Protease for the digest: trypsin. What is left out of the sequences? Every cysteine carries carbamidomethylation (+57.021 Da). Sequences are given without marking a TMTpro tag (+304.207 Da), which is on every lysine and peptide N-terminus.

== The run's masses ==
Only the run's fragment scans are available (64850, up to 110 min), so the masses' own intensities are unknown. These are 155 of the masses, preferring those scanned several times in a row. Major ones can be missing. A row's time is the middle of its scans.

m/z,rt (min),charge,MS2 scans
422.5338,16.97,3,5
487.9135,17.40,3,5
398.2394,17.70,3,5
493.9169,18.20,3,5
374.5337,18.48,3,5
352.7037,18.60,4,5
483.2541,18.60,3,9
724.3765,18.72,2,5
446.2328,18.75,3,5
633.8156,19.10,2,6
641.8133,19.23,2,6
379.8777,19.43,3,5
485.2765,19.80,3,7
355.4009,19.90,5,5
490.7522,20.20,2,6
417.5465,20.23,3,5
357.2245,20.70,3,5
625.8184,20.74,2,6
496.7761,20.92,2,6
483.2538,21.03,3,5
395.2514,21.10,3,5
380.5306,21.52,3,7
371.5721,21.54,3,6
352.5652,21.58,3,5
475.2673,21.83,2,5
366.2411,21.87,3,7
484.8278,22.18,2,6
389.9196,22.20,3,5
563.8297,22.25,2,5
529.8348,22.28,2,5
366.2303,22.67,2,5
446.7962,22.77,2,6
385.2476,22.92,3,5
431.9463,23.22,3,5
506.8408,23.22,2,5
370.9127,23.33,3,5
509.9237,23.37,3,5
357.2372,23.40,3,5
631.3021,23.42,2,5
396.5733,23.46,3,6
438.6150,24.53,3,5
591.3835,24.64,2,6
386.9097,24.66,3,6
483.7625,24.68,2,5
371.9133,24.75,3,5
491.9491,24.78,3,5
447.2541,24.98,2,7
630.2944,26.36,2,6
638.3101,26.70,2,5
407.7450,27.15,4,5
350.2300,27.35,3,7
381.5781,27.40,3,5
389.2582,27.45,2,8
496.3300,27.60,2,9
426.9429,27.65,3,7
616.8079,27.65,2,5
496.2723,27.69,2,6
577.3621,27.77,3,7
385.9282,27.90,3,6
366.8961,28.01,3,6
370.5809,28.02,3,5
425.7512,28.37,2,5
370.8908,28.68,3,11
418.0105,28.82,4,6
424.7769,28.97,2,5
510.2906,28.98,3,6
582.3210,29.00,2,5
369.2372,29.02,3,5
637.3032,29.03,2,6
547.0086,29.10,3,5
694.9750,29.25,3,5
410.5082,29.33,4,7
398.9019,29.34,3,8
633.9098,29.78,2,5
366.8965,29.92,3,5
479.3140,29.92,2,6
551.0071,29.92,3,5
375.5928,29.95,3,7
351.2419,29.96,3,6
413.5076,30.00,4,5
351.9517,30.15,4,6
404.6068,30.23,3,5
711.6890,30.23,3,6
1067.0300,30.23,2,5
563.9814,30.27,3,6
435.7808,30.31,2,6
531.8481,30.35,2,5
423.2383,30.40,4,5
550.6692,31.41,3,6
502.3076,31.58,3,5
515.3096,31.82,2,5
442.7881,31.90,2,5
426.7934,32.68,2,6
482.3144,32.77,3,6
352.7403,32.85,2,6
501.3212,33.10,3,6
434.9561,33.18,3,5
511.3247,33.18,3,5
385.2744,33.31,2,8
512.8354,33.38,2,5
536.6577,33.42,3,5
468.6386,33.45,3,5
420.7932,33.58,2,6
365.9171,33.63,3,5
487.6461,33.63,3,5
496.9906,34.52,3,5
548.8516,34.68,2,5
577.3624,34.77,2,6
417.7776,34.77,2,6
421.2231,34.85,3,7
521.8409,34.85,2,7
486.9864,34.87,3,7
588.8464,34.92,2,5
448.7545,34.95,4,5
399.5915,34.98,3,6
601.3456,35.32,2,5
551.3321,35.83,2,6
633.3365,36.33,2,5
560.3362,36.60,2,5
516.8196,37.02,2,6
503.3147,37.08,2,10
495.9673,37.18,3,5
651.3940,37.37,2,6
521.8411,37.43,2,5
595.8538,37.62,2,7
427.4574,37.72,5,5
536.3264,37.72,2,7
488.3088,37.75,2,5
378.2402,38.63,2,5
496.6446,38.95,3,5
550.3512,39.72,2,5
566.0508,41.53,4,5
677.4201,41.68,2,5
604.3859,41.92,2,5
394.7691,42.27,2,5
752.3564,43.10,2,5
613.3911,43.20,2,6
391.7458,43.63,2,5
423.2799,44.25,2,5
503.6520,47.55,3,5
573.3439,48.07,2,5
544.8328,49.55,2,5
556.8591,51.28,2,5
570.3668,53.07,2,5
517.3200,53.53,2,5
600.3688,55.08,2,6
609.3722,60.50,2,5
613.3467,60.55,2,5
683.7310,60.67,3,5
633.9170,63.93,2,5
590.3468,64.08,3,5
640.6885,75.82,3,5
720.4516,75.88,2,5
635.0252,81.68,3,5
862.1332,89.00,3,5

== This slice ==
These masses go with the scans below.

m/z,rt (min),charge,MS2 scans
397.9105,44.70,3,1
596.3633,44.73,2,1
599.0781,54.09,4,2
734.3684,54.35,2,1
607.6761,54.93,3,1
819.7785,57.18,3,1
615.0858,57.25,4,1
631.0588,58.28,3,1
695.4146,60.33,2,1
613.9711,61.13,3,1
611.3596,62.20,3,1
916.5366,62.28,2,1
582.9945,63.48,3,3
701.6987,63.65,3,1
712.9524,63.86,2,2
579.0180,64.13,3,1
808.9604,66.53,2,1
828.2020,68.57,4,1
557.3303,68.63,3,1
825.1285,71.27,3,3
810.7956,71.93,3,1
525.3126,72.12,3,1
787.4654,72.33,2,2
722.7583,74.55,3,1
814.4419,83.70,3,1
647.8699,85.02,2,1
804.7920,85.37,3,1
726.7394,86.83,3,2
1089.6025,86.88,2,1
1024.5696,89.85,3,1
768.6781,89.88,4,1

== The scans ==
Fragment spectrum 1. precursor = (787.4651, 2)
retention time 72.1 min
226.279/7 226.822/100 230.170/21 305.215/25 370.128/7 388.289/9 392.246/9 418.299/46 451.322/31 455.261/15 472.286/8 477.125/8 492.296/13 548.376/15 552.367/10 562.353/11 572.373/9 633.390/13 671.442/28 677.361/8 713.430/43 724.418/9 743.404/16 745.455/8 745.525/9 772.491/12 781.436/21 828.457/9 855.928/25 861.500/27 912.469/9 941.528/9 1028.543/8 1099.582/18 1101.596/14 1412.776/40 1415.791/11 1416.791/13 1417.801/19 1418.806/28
Fragment ions:
y4	472.286
y6 +IQ	713.430
y7 +D	828.457
b1 +S	392.246
b3 +LQ	633.390
b5 +LD	861.500
y4-NH3	455.261
tag ion	305.215
Proposed peptide: SLQLDIQPSLR
ID confidence: 99%
Not ruled out: -
Likely also present: LPGVTQTEVGYMGGDTK (3+), giving y1 451.322, y2 552.367, b3 572.373, b4 671.442, y4 724.418, b5 772.491, y5 781.436

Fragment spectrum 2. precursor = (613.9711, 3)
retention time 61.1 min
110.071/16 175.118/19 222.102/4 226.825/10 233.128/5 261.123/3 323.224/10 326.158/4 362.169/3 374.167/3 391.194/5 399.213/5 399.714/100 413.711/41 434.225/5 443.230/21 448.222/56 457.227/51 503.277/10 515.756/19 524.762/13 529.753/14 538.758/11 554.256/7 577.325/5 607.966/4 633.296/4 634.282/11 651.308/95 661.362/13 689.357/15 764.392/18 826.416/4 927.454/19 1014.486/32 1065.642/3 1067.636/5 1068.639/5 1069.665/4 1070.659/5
Fragment ions:
y1 +R	175.118
y3 +TD	391.194
y4 +Y	554.256
y5 +P	651.308
y5(2+)	326.158
y6 +I	764.392
y7 +Y	927.454
y8 +S	1014.486
b2 +Q(-nh3)S	503.277
b3 +W	689.357
b4 +H	826.416
b4(2+)	413.711
b5(2+) +S	457.227
b6(2+) +Y	538.758
y3-NH3	374.167
y5-H2O	633.296
y5-NH3	634.282
b5-H2O(2+)	448.222
b6-H2O(2+)	529.753
a3	661.362
parent-H2O(3+)	607.966
PY-CO internal	233.128
PY internal	261.123
PYT internal	362.169
Imm-H	110.071
Proposed peptide: Q(-nh3)SWHSYIPYTDR
ID confidence: 75%
Not ruled out: none of these [25%]

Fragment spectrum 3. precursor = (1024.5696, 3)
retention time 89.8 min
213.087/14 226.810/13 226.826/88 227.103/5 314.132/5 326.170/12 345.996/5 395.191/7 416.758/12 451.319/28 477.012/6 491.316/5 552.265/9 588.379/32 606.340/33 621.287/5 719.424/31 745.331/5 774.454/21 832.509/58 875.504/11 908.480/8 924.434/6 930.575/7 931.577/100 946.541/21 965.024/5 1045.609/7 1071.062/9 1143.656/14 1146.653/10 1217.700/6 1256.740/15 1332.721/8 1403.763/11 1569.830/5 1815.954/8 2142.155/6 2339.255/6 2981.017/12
Fragment ions:
y1 +K	451.319
y2 +H	588.379
y3 +W	774.454
y4 +T	875.504
y5 +A	946.541
y6 +V	1045.609
y7 +T	1146.653
y8 +A	1217.700
y9 +D	1332.721
y10 +A	1403.763
y14	1815.954
y14(2+)	908.480
y15(2+) +L	965.024
y17(2+) +PD	1071.062
b2 +SV	491.316
b3 +D	606.340
b4 +I	719.424
b5 +L	832.509
b6 +V	931.577
b8 +PD	1143.656
b9 +L	1256.740
PD internal	213.087
PE internal	227.103
PES internal	314.132
PDL internal	326.170
PDLPE internal	552.265
Proposed peptide: SVDILVPDLPESVADATVATWHK
ID confidence: 99%
Not ruled out: -

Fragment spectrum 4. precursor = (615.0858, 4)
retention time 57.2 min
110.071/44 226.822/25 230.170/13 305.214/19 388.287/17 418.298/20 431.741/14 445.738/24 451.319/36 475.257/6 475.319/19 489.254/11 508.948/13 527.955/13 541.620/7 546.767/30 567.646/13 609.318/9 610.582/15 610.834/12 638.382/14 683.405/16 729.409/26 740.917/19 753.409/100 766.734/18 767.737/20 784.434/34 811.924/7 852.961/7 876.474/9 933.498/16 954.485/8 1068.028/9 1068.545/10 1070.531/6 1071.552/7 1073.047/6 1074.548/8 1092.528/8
Fragment ions:
y1 +K	451.319
y3 +DY	729.409
y4 +F	876.474
y5 +G	933.498
y6(2+) +K	683.405
y7(2+) +D	740.917
y8(2+) +S	784.434
y9(2+) +H	852.961
b1 +I	418.298
b2 +G	475.319
b3 +Y	638.382
b4 +D	753.409
b5(2+) +H	445.738
b6(2+) +S	489.254
b7 +D	1092.528
b7(2+)	546.767
b8(3+) +K	508.948
b9(3+) +G	527.955
parent-H2O(4+)	610.582
parent-NH3(4+)	610.834
Imm-H	110.071
tag ion	305.214
Proposed peptide: IGYDHSDKGFDYK
ID confidence: 99%
Not ruled out: -

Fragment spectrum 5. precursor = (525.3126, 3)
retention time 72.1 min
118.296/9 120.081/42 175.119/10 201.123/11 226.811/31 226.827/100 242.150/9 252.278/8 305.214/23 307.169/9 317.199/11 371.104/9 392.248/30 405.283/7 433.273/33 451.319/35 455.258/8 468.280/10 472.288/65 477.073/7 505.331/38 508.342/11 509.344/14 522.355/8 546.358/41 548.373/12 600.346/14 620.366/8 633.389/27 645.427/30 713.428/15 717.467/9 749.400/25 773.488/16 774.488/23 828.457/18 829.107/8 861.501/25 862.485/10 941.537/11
Same neutral mass as scan 1, at another charge and at about the same time. Recurring here: scan 1's b1, b3, b5, y4, y6 and y7.
Fragment ions:
y1 +R	175.119
y4 +PSL	472.288
y5 +Q	600.346
y6 +I	713.428
y7 +D	828.457
y8 +L	941.537
b1 +S	392.248
b2 +L	505.331
b3 +Q	633.389
b5 +LD	861.501
y4-NH3	455.258
tag ion	305.214
Proposed peptide: SLQLDIQPSLR
ID confidence: 99%
Not ruled out: -

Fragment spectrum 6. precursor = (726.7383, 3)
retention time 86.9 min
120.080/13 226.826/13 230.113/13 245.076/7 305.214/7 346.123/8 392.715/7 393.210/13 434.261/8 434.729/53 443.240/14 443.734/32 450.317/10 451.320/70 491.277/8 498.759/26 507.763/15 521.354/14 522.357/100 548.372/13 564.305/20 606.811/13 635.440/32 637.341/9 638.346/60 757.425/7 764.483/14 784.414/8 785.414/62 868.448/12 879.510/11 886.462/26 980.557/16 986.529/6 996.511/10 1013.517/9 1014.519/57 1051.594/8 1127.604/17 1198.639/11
Fragment ions:
y1 +K	451.320
y2 +A	522.357
y3 +L	635.440
y4 +E	764.483
y5 +D	879.510
y6 +T	980.557
y7 +A	1051.594
b1 +E	434.261
b2 +G	491.277
b3 +F	638.346
b4 +F	785.414
b5 +T	886.462
b6 +Q	1014.519
b7 +L	1127.604
b8 +A	1198.639
b5-H2O	868.448
b6-H2O	996.511
a6	986.529
TQ internal	230.113
DE internal	245.076
TDE internal	346.123
Imm-F	120.080
tag ion	305.214
Proposed peptide: EGFFTQLATDELAK
ID confidence: 99%
Not ruled out: -

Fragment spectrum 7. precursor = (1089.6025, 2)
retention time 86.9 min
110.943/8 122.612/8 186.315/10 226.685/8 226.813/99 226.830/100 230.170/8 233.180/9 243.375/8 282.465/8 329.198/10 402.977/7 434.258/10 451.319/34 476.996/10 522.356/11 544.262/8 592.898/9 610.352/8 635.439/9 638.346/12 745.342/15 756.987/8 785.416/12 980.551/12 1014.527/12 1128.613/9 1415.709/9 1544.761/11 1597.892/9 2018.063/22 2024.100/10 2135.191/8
The same neutral mass as scan 6, in a different charge state and at about the same time. Shared peaks include scan 6's b1, b3, b4, b6, y1, y2, y3 and y6.
Fragment ions:
y1 +K	451.319
y2 +A	522.356
y3 +L	635.439
y6 +TDE	980.551
b1 +E	434.258
b3 +GF	638.346
b4 +F	785.416
b6 +TQ	1014.527
a3	610.352
Proposed peptide: EGFFTQLATDELAK
ID confidence: 99%
Not ruled out: -

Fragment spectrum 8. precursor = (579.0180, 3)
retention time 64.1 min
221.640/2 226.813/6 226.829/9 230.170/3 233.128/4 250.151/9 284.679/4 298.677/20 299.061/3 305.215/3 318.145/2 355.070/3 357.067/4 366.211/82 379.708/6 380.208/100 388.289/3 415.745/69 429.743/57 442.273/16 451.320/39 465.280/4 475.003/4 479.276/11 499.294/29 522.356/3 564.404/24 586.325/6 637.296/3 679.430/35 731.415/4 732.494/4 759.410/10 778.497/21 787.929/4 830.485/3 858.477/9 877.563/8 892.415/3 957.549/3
Fragment ions:
y1 +K	451.320
y2 +I	564.404
y3 +D	679.430
y4 +V	778.497
y5 +V	877.563
b1 +H	442.273
b1(2+)	221.640
b2 +G	499.294
b2(2+)	250.151
b3(2+) +P	298.677
b4 +Y	759.410
b4(2+)	380.208
b5 +V	858.477
b5(2+)	429.743
b6 +V	957.549
b6(2+)	479.276
b8(2+) +VD	586.325
a4	731.415
a5	830.485
GPY internal	318.145
tag ion	305.215
Proposed peptide: HGPYVVVDIK
ID confidence: 99%
Not ruled out: -

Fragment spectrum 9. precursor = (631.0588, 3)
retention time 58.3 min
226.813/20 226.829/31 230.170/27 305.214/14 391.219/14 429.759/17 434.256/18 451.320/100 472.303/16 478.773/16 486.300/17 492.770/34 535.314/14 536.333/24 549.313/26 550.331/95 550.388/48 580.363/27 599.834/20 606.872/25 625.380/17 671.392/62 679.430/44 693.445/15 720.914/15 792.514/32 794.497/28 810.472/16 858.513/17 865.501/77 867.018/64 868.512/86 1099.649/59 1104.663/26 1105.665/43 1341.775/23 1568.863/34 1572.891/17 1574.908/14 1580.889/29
Fragment ions:
y1 +K	451.320
y2 +V	550.388
y3 +E	679.430
y4 +I	792.514
b5	858.513
b5(2+)	429.759
b6(2+) +L	486.300
b7 +Q	1099.649
b7(2+)	550.331
b8(2+) +I	606.872
b9 +E	1341.775
b9(2+)	671.392
parent-NH3(3+)	625.380
tag ion	305.214
Proposed peptide: RAPTQLQIEVK
ID confidence: 99%
Not ruled out: -

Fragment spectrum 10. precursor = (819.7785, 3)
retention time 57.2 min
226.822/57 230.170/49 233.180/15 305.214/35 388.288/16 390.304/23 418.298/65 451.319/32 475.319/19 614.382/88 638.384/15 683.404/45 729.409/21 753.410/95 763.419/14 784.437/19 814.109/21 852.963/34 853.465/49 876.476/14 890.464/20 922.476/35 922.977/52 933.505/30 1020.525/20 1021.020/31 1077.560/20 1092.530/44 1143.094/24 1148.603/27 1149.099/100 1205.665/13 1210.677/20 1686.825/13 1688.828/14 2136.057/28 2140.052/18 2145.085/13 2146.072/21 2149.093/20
Same neutral mass as scan 4, at another charge and at about the same time. The peaks in common include scan 4's b7, y1, y3, y4, y5, y6(2+), y8(2+) and y9(2+).
Fragment ions:
y1 +K	451.319
y2 +Y	614.382
y3 +D	729.409
y4 +F	876.476
y5 +G	933.505
y6(2+) +K	683.404
y8(2+) +SD	784.437
y9(2+) +H	852.963
y12(2+) +GYD	1020.525
b1 +I	418.298
b2 +G	475.319
b3 +Y	638.384
b4 +D	753.410
b5 +H	890.464
b7 +SD	1092.530
b11(2+)	922.476
a1	390.304
parent-NH3(3+)	814.109
tag ion	305.214
y9(2+) iso1	853.465
b11(2+) iso1	922.977
y12(2+) iso1	1021.020
Proposed peptide: IGYDHSDKGFDYK
ID confidence: 99%
Not ruled out: -

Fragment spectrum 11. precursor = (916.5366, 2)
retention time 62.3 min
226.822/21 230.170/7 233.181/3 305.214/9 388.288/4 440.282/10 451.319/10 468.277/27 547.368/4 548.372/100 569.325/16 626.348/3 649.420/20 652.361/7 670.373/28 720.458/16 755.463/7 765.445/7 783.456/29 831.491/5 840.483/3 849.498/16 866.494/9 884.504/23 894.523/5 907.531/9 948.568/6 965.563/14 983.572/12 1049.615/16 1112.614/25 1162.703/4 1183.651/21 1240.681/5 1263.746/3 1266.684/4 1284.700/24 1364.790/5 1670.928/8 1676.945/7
Fragment ions:
y1 +K	451.319
y2 +P	548.372
y3 +T	649.420
y4 +A	720.458
y5 +E	849.498
y6 +V	948.568
y7 +T	1049.615
y8 +I	1162.703
y9 +T	1263.746
y10 +T	1364.790
b1 +Y	468.277
b2 +T	569.325
b3 +T	670.373
b4 +I	783.456
b5 +T	884.504
b6 +V	983.572
b7 +E	1112.614
b8 +A	1183.651
b9 +T	1284.700
y5-H2O	831.491
b3-H2O	652.361
b4-H2O	765.445
b5-H2O	866.494
b6-H2O	965.563
b9-H2O	1266.684
a1	440.282
a4	755.463
parent-H2O(2+)	907.531
tag ion	305.214
Proposed peptide: YTTITVEATPK
ID confidence: 99%
Not ruled out: -

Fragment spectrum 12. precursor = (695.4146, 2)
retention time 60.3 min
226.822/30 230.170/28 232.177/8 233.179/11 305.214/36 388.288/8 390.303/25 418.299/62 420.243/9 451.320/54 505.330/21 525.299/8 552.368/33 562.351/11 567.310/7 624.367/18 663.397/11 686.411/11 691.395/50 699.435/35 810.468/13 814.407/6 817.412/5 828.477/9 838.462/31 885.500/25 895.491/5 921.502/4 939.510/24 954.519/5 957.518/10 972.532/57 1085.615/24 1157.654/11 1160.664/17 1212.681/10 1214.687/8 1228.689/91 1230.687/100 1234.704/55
Fragment ions:
y1 +K	451.320
y2 +T	552.368
y3 +F	699.435
y4 +E	828.477
y5 +G	885.500
y6 +S	972.532
b1 +L	418.299
b2 +S	505.330
b3 +G	562.351
b4 +E	691.395
b5 +F	838.462
b6 +T	939.510
y4-H2O	810.468
y6-H2O	954.519
b6-H2O	921.502
a1	390.303
a4	663.397
parent-H2O(2+)	686.411
tag ion	305.214
Proposed peptide: LSGEFTK
ID confidence: 99%
Not ruled out: -

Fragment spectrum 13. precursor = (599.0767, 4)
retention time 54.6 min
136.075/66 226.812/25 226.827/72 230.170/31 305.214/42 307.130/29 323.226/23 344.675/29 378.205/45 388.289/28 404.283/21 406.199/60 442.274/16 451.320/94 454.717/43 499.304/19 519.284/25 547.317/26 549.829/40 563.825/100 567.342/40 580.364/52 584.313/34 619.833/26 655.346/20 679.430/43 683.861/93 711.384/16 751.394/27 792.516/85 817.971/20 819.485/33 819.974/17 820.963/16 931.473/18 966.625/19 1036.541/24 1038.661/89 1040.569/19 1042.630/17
Fragment ions:
y1 +K	451.320
y2 +E	580.364
b1 +V	404.283
b7(2+)	584.313
b8(2+) +A	619.833
b9(2+) +A	655.346
b10(2+) +G	683.861
Imm-Y	136.075
tag ion	305.214
Proposed peptide: VHFIHNDAAGYVANEK
ID confidence: 90%
Not ruled out: -

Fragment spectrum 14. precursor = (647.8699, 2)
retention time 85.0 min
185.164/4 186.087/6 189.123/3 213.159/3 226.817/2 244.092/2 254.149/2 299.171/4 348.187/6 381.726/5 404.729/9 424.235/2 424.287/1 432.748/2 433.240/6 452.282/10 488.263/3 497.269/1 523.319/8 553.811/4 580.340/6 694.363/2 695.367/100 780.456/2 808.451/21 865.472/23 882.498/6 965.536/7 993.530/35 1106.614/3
Fragment ions:
y2 +VA	189.123
b1 +F	452.282
b2 +A	523.319
b3 +G	580.340
b4 +D	695.367
b5 +L	808.451
b6 +G	865.472
b7 +Q	993.530
b8 +L	1106.614
a1	424.287
a5	780.456
a7	965.536
LV-CO internal	185.164
GQ internal	186.087
LV internal	213.159
AGD internal	244.092
LGQ internal	299.171
Proposed peptide: FAGDLGQLVA
ID confidence: 99%
Not ruled out: -

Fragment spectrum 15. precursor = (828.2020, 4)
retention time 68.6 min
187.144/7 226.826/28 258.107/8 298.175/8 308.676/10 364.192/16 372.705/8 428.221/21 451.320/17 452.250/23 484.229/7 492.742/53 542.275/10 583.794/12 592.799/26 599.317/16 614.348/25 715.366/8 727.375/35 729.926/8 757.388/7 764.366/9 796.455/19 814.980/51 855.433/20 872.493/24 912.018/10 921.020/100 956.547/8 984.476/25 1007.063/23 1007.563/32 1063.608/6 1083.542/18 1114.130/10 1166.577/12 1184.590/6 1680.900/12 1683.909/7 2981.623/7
Fragment ions:
y1 +K	451.320
y10(2+)	729.926
y12(2+) +GL	814.980
y13(2+) +N(deam)	872.493
y14(2+) +P	921.020
y14(3+)	614.348
y15(2+) +A	956.547
y16(2+) +T	1007.063
y17(2+) +I	1063.608
y18(2+) +T	1114.130
b1 +M(ox)	452.250
b2 +F	599.317
b3 +Q	727.375
b4 +Q	855.433
b5 +E	984.476
b6 +V	1083.542
b7 +T	1184.590
y14-H2O(2+)	912.018
b7-H2O	1166.577
QE internal	258.107
y16(2+) iso1	1007.563
Proposed peptide: M(ox)FQQEVTITAPN(deam)GLHTRPAAQFVK
ID confidence: 99%
Not ruled out: -

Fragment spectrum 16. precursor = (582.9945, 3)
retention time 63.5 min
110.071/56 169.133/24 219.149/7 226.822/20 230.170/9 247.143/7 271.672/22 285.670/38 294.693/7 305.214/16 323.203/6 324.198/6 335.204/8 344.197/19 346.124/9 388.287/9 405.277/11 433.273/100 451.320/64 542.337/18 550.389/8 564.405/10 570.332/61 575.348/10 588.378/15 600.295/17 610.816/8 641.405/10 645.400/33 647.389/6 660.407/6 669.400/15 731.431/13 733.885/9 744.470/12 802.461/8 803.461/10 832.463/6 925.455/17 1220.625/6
Fragment ions:
y1 +K	451.320
y2 +V	550.389
b1 +Q	433.273
b4 +LNA	731.431
a1	405.277
tag ion	305.214
Proposed peptide: QLNAMGYDVK
ID confidence: 99%
Not ruled out: -
Likely also present: QHVPVFVTDEMVGHK (4+), giving b2 570.332, y2 588.378, y3 645.400, b3 669.400, y4 744.470, y8 1220.625

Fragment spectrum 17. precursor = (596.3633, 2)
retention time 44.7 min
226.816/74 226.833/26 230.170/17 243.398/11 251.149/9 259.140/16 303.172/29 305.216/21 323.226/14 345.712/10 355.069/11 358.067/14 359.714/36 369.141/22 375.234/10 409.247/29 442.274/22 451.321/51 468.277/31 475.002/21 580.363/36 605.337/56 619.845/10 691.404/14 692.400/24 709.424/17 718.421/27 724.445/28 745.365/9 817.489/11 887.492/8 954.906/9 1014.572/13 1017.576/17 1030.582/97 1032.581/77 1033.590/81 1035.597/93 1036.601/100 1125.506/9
Fragment ions:
y3 +VTR	375.234
y6 +HIV	724.445
b1 +Y	468.277
b2 +H	605.337
b3 +I	718.421
b4 +V	817.489
b4(2+)	409.247
y2-NH3	259.140
tag ion	305.216
Proposed peptide: YHIVVTR
ID confidence: 95%
Not ruled out: -

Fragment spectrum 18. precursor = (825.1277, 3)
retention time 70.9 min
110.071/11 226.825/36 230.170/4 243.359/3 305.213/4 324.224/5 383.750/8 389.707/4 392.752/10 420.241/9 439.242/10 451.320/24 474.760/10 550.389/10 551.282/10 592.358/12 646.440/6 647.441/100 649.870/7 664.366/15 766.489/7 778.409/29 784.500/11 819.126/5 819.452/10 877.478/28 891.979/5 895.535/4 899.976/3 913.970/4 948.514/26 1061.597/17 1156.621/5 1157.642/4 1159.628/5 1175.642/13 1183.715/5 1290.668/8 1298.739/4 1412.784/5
Fragment ions: none made
Proposed peptide: unassigned

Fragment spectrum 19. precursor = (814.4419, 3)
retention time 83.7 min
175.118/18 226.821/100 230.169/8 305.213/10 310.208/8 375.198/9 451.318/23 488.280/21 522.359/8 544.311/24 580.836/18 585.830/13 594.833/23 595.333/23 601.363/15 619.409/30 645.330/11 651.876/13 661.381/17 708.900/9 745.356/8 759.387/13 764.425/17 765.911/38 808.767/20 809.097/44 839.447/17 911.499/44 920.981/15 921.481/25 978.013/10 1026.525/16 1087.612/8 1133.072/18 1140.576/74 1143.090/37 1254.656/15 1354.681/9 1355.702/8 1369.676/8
Fragment ions:
y1 +R	175.118
y3 +AE	375.198
y4 +L	488.280
y5 +L	601.363
y6 +Y	764.425
y7 +F	911.499
y8 +D	1026.525
y9 +N	1140.576
y11 +TL	1354.681
b7	1087.612
b7(2+)	544.311
b8(2+) +T	594.833
b11(2+) +LND	765.911
b12(2+) +F	839.447
b13(2+) +Y	920.981
b8-H2O(2+)	585.830
parent-NH3(3+)	808.767
tag ion	305.213
b8(2+) iso1	595.333
parent-NH3(3+) iso1	809.097
b13(2+) iso1	921.481
Proposed peptide: VRNEGLNTLNDFYLLAER
ID confidence: 99%
Not ruled out: -

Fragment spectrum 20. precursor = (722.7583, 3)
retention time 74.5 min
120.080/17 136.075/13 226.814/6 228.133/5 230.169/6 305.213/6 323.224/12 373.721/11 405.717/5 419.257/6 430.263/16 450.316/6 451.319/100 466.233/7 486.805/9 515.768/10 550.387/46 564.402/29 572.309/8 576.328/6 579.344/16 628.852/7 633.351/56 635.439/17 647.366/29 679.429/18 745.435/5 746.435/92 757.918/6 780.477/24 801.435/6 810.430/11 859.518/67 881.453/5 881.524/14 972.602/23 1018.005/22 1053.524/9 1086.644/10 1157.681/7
Fragment ions:
y1 +K	451.319
y2 +V	550.387
y3 +E	679.429
y4 +T	780.477
y5 +T	881.524
b1 +N	419.257
b3 +VD	633.351
b4 +I	746.435
b5 +I	859.518
b6 +L	972.602
b7 +N	1086.644
b8 +A	1157.681
LN internal	228.133
tag ion	305.213
Proposed peptide: NVDIILNAQTTEVK
ID confidence: 99%
Not ruled out: -

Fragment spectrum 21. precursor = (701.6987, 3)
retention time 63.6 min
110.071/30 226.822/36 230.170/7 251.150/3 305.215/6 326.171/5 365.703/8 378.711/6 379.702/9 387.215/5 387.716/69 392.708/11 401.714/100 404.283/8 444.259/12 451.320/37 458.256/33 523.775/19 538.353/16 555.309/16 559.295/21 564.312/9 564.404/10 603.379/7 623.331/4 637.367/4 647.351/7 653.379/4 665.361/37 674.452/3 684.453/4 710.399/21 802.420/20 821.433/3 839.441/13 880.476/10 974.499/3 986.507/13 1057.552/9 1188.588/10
Fragment ions:
y1 +K	451.320
y2 +S	538.353
y3 +D	653.379
y4 +G	710.399
y5 +E	839.441
y6 +F	986.507
y7 +A	1057.552
y8 +M	1188.588
b1 +V	404.283
b2 +C	564.312
b3 +T	665.361
b4 +H	802.420
b4(2+)	401.714
b5(2+) +I	458.256
b6(2+) +M	523.775
b7(2+) +A	559.295
y5-H2O	821.433
b3-H2O	647.351
b4-H2O(2+)	392.708
a3	637.367
HI internal	251.150
Imm-H	110.071
tag ion	305.215
Proposed peptide: VCTHIMAFEGDSK
ID confidence: 99%
Not ruled out: -

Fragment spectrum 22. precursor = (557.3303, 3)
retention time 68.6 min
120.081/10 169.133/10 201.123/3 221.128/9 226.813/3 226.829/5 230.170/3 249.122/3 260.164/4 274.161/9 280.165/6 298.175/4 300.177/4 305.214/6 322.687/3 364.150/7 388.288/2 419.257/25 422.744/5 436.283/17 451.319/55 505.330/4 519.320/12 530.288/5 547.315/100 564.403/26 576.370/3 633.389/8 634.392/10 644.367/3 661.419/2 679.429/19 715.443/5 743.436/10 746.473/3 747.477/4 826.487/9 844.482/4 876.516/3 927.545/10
Fragment ions:
y1 +K	451.319
y2 +L	564.403
y3 +D	679.429
y5 +TF	927.545
b1 +N	419.257
b2 +Q	547.315
b3 +P	644.367
b4 +V	743.436
b5 +T	844.482
y3-H2O	661.419
b2-NH3	530.288
a2	519.320
a4	715.443
VT internal	201.123
TF-CO internal	221.128
TF internal	249.122
PVT-H2O internal	280.165
PVT internal	298.175
TFD internal	364.150
Imm-F	120.081
tag ion	305.214
Proposed peptide: NQPVTFDLK
ID confidence: 99%
Not ruled out: -

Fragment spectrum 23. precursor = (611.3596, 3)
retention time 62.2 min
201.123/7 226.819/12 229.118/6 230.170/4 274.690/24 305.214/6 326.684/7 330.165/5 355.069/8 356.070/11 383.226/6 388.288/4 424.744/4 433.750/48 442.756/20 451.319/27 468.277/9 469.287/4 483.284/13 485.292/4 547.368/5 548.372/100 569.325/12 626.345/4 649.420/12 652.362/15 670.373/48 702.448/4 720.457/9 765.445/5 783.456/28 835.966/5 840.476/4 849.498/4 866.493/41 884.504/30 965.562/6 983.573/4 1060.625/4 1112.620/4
Same neutral mass as scan 11, at another charge and at about the same time. The peaks in common include that scan's b5, b6, b7, y1, y2, y3, y4 and y5.
Fragment ions:
y1 +K	451.319
y2 +P	548.372
y2(2+)	274.690
y3 +T	649.420
y4 +A	720.457
y5 +E	849.498
b1 +Y	468.277
b2 +T	569.325
b3 +T	670.373
b4 +I	783.456
b5 +T	884.504
b6 +V	983.573
b7 +E	1112.620
y4-H2O	702.448
b3-H2O	652.362
b4-H2O	765.445
b5-H2O	866.493
b6-H2O	965.562
TV internal	201.123
VE internal	229.118
TVE internal	330.165
tag ion	305.214
Proposed peptide: YTTITVEATPK
ID confidence: 99%
Not ruled out: -

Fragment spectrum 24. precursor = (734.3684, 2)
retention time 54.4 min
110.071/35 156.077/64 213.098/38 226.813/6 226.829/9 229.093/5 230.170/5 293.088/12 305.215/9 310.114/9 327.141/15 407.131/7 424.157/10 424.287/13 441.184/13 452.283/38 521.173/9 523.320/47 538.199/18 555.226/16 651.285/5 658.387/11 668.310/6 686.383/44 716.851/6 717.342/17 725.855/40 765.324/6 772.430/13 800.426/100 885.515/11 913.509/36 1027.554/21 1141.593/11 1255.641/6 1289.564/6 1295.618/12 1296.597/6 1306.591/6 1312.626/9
Fragment ions:
y1 +H	156.077
y2 +G	213.098
y3 +N	327.141
y4 +N	441.184
y5 +N	555.226
y6 +I	668.310
b1 +F	452.283
b2 +A	523.320
b3 +Y	686.383
b4 +N	800.426
b5 +I	913.509
b6 +N	1027.554
b7 +N	1141.593
b8 +N	1255.641
y3-NH3	310.114
y4-NH3	424.157
y5-NH3	538.199
y6-NH3	651.285
y7-NH3	765.324
a1	424.287
a3	658.387
a4	772.430
a5	885.515
parent-NH3(2+)	725.855
NN internal	229.093
Imm-H	110.071
tag ion	305.215
Proposed peptide: FAYNINNNGH
ID confidence: 99%
Not ruled out: -

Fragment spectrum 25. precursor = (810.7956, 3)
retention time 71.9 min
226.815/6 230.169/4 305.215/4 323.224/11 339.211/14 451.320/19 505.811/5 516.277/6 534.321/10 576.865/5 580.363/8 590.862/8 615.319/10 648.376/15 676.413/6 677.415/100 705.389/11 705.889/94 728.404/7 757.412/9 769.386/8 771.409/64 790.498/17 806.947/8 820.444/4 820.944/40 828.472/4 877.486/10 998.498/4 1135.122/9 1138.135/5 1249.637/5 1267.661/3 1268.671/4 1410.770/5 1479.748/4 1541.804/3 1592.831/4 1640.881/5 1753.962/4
Fragment ions:
y1 +K	451.320
y2 +E	580.363
y3 +P	677.415
y3(2+)	339.211
b11	1753.962
b11(2+)	877.486
tag ion	305.215
Proposed peptide: IEEAAM(ox)LAGKDPEK
ID confidence: 60%
Not ruled out: none of these [40%]

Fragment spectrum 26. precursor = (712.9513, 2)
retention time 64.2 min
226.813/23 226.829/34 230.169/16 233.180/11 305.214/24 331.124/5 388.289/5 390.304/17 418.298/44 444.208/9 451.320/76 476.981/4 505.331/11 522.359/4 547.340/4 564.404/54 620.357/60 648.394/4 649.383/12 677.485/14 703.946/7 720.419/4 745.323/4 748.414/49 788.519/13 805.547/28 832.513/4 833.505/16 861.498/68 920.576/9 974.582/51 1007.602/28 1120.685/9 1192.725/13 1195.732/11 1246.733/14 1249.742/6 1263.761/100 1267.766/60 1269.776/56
Fragment ions:
y1 +K	451.320
y2 +I	564.404
y3 +I	677.485
y4 +Q	805.547
y5 +D	920.576
y6 +S	1007.602
b1 +L	418.298
b2 +S	505.331
b3 +D	620.357
b4 +Q	748.414
b5 +I	861.498
b6 +I	974.582
y4-NH3	788.519
a1	390.304
a4	720.419
a5	833.505
parent-H2O(2+)	703.946
SDQ internal	331.124
SDQI internal	444.208
tag ion	305.214
Proposed peptide: LSDQIIK
ID confidence: 99%
Not ruled out: -

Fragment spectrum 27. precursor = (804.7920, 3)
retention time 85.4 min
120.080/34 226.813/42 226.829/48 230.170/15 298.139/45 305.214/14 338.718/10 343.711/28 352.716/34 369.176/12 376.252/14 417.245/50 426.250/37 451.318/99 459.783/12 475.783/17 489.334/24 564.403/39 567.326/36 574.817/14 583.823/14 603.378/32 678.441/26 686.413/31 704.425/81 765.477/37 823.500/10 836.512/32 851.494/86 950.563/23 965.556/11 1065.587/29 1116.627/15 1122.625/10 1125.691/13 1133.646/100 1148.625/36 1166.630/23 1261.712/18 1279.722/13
Fragment ions:
y1 +K	451.318
y2 +L	564.403
y3 +N	678.441
y4 +S	765.477
y5 +A	836.512
y6 +E	965.556
y8 +PA	1133.646
y8(2+)	567.326
b1 +A	376.252
b2 +I	489.334
b3 +N	603.378
b4 +T	704.425
b5 +F	851.494
b6 +V	950.563
b7 +D	1065.587
b8 +T	1166.630
b9 +L	1279.722
y8-NH3	1116.627
b4-H2O	686.413
b8-H2O	1148.625
b9-H2O	1261.712
a5	823.500
PAE internal	298.139
PAEA internal	369.176
Imm-F	120.080
tag ion	305.214
Proposed peptide: AINTFVDTLPAEASNLK
ID confidence: 99%
Not ruled out: -

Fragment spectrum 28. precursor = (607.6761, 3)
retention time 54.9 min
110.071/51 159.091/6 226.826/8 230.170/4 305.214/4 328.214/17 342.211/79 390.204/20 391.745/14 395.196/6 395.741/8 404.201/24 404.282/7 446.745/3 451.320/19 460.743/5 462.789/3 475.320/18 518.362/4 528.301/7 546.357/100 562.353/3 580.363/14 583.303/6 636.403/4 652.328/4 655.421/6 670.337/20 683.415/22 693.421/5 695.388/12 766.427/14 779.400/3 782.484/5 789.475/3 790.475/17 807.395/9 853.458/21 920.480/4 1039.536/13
Fragment ions:
y1 +K	451.320
y2 +E	580.363
y3 +D	695.388
y4 +A	766.427
y5 +S	853.458
y6 +W	1039.536
b1 +V	404.282
b2 +A	475.320
b3 +A	546.357
b4 +H	683.415
b4(2+)	342.211
b5 +V	782.484
b5(2+)	391.745
b7(2+) +WS	528.301
y2-H2O	562.353
a3	518.362
a4	655.421
Imm-H	110.071
Imm-W	159.091
tag ion	305.214
Proposed peptide: VAAHVWSADEK
ID confidence: 99%
Not ruled out: -

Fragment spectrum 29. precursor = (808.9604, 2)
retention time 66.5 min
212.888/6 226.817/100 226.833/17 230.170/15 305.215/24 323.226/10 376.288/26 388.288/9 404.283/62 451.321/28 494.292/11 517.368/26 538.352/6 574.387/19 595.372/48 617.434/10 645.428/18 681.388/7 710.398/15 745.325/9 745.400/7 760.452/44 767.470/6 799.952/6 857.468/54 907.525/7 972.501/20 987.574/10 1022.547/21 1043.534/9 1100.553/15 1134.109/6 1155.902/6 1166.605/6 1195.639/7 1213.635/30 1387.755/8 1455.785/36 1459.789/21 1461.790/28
Fragment ions:
y1 +K	451.321
y2 +S	538.352
y3 +G	595.372
y4 +D	710.398
y5 +F	857.468
y6 +N(deam)	972.501
y7 +A	1043.534
y8 +G	1100.553
y9 +L	1213.635
b1 +V	404.283
b2 +L	517.368
b3 +G	574.387
b4 +A	645.428
b5 +N(deam)	760.452
b6 +F	907.525
b7 +D	1022.547
b9 +GS	1166.605
y9-H2O	1195.639
a1	376.288
a4	617.434
parent-H2O(2+)	799.952
tag ion	305.215
Proposed peptide: VLGAN(deam)FDGSK
ID confidence: 99%
Not ruled out: -

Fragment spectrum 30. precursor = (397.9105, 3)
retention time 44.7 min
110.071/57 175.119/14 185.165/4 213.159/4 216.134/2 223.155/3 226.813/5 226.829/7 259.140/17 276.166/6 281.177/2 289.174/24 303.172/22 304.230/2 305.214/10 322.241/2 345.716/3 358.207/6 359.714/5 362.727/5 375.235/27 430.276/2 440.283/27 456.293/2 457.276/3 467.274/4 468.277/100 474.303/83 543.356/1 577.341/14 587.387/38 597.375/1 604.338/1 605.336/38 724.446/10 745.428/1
The same neutral mass as scan 17, at another charge and at about the same time. Recurring here: scan 17's b1, b2, y3 and y6.
Fragment ions:
y1 +R	175.119
y2 +T	276.166
y3 +V	375.235
y4 +V	474.303
y5 +I	587.387
y6 +H	724.446
y6(2+)	362.727
b1 +Y	468.277
b2 +H	605.336
b2(2+)	303.172
b3(2+) +I	359.714
y2-NH3	259.140
y3-NH3	358.207
y4-H2O	456.293
y4-NH3	457.276
a1	440.283
a2	577.341
IV-CO internal	185.165
IV internal	213.159
Imm-H	110.071
tag ion	305.214
Proposed peptide: YHIVVTR
ID confidence: 99%
Not ruled out: -

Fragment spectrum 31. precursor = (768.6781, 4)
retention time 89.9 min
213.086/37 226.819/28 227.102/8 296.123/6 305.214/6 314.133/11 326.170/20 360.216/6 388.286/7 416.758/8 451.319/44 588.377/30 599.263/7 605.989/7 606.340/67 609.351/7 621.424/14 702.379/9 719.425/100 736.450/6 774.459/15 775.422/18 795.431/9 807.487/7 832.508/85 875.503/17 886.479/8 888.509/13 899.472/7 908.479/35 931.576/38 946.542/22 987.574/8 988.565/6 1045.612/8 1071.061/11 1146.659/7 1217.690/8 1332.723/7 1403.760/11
The same neutral mass as scan 3, at another charge and at about the same time. Shared peaks include scan 3's y5, y6, y7, y8, y9, y10, y14(2+) and y17(2+).
Fragment ions:
y1 +K	451.319
y2 +H	588.377
y3 +W	774.459
y4 +T	875.503
y5 +A	946.542
y6 +V	1045.612
y7 +T	1146.659
y8 +A	1217.690
y8(2+)	609.351
y9 +D	1332.723
y10 +A	1403.760
y10(2+)	702.379
y12(2+) +SV	795.431
y14(2+) +PE	908.479
y14(3+)	605.989
y17(2+) +PDL	1071.061
b3 +SVD	606.340
b4 +I	719.425
b5 +L	832.508
b6 +V	931.576
y14-H2O(2+)	899.472
PD internal	213.086
PE internal	227.102
PES-H2O internal	296.123
PES internal	314.133
PDL internal	326.170
PESVAD internal	599.263
tag ion	305.214
Proposed peptide: SVDILVPDLPESVADATVATWHK
ID confidence: 99%
Not ruled out: -

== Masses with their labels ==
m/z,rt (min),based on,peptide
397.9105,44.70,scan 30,YHIVVTR
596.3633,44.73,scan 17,YHIVVTR
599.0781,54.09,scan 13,VHFIHNDAAGYVANEK
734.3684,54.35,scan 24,FAYNINNNGH
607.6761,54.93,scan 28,VAAHVWSADEK
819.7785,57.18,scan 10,IGYDHSDKGFDYK
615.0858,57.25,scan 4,IGYDHSDKGFDYK
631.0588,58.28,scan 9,RAPTQLQIEVK
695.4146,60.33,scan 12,LSGEFTK
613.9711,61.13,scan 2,Q(-nh3)SWHSYIPYTDR (uncertain)
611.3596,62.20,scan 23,YTTITVEATPK
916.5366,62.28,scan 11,YTTITVEATPK
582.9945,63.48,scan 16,QLNAMGYDVK
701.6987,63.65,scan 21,VCTHIMAFEGDSK
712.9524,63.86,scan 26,LSDQIIK
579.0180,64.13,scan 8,HGPYVVVDIK
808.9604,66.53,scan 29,VLGAN(deam)FDGSK
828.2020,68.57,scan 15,M(ox)FQQEVTITAPN(deam)GLHTRPAAQFVK
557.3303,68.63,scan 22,NQPVTFDLK
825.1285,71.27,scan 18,unlabelled
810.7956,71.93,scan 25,IEEAAM(ox)LAGKDPEK (uncertain)
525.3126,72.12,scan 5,SLQLDIQPSLR
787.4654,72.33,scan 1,SLQLDIQPSLR
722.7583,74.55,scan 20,NVDIILNAQTTEVK
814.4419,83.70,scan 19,VRNEGLNTLNDFYLLAER
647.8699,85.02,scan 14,FAGDLGQLVA
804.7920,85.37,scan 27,AINTFVDTLPAEASNLK
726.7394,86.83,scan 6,EGFFTQLATDELAK
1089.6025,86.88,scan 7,EGFFTQLATDELAK
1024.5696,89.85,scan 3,SVDILVPDLPESVADATVATWHK
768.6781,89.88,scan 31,SVDILVPDLPESVADATVATWHK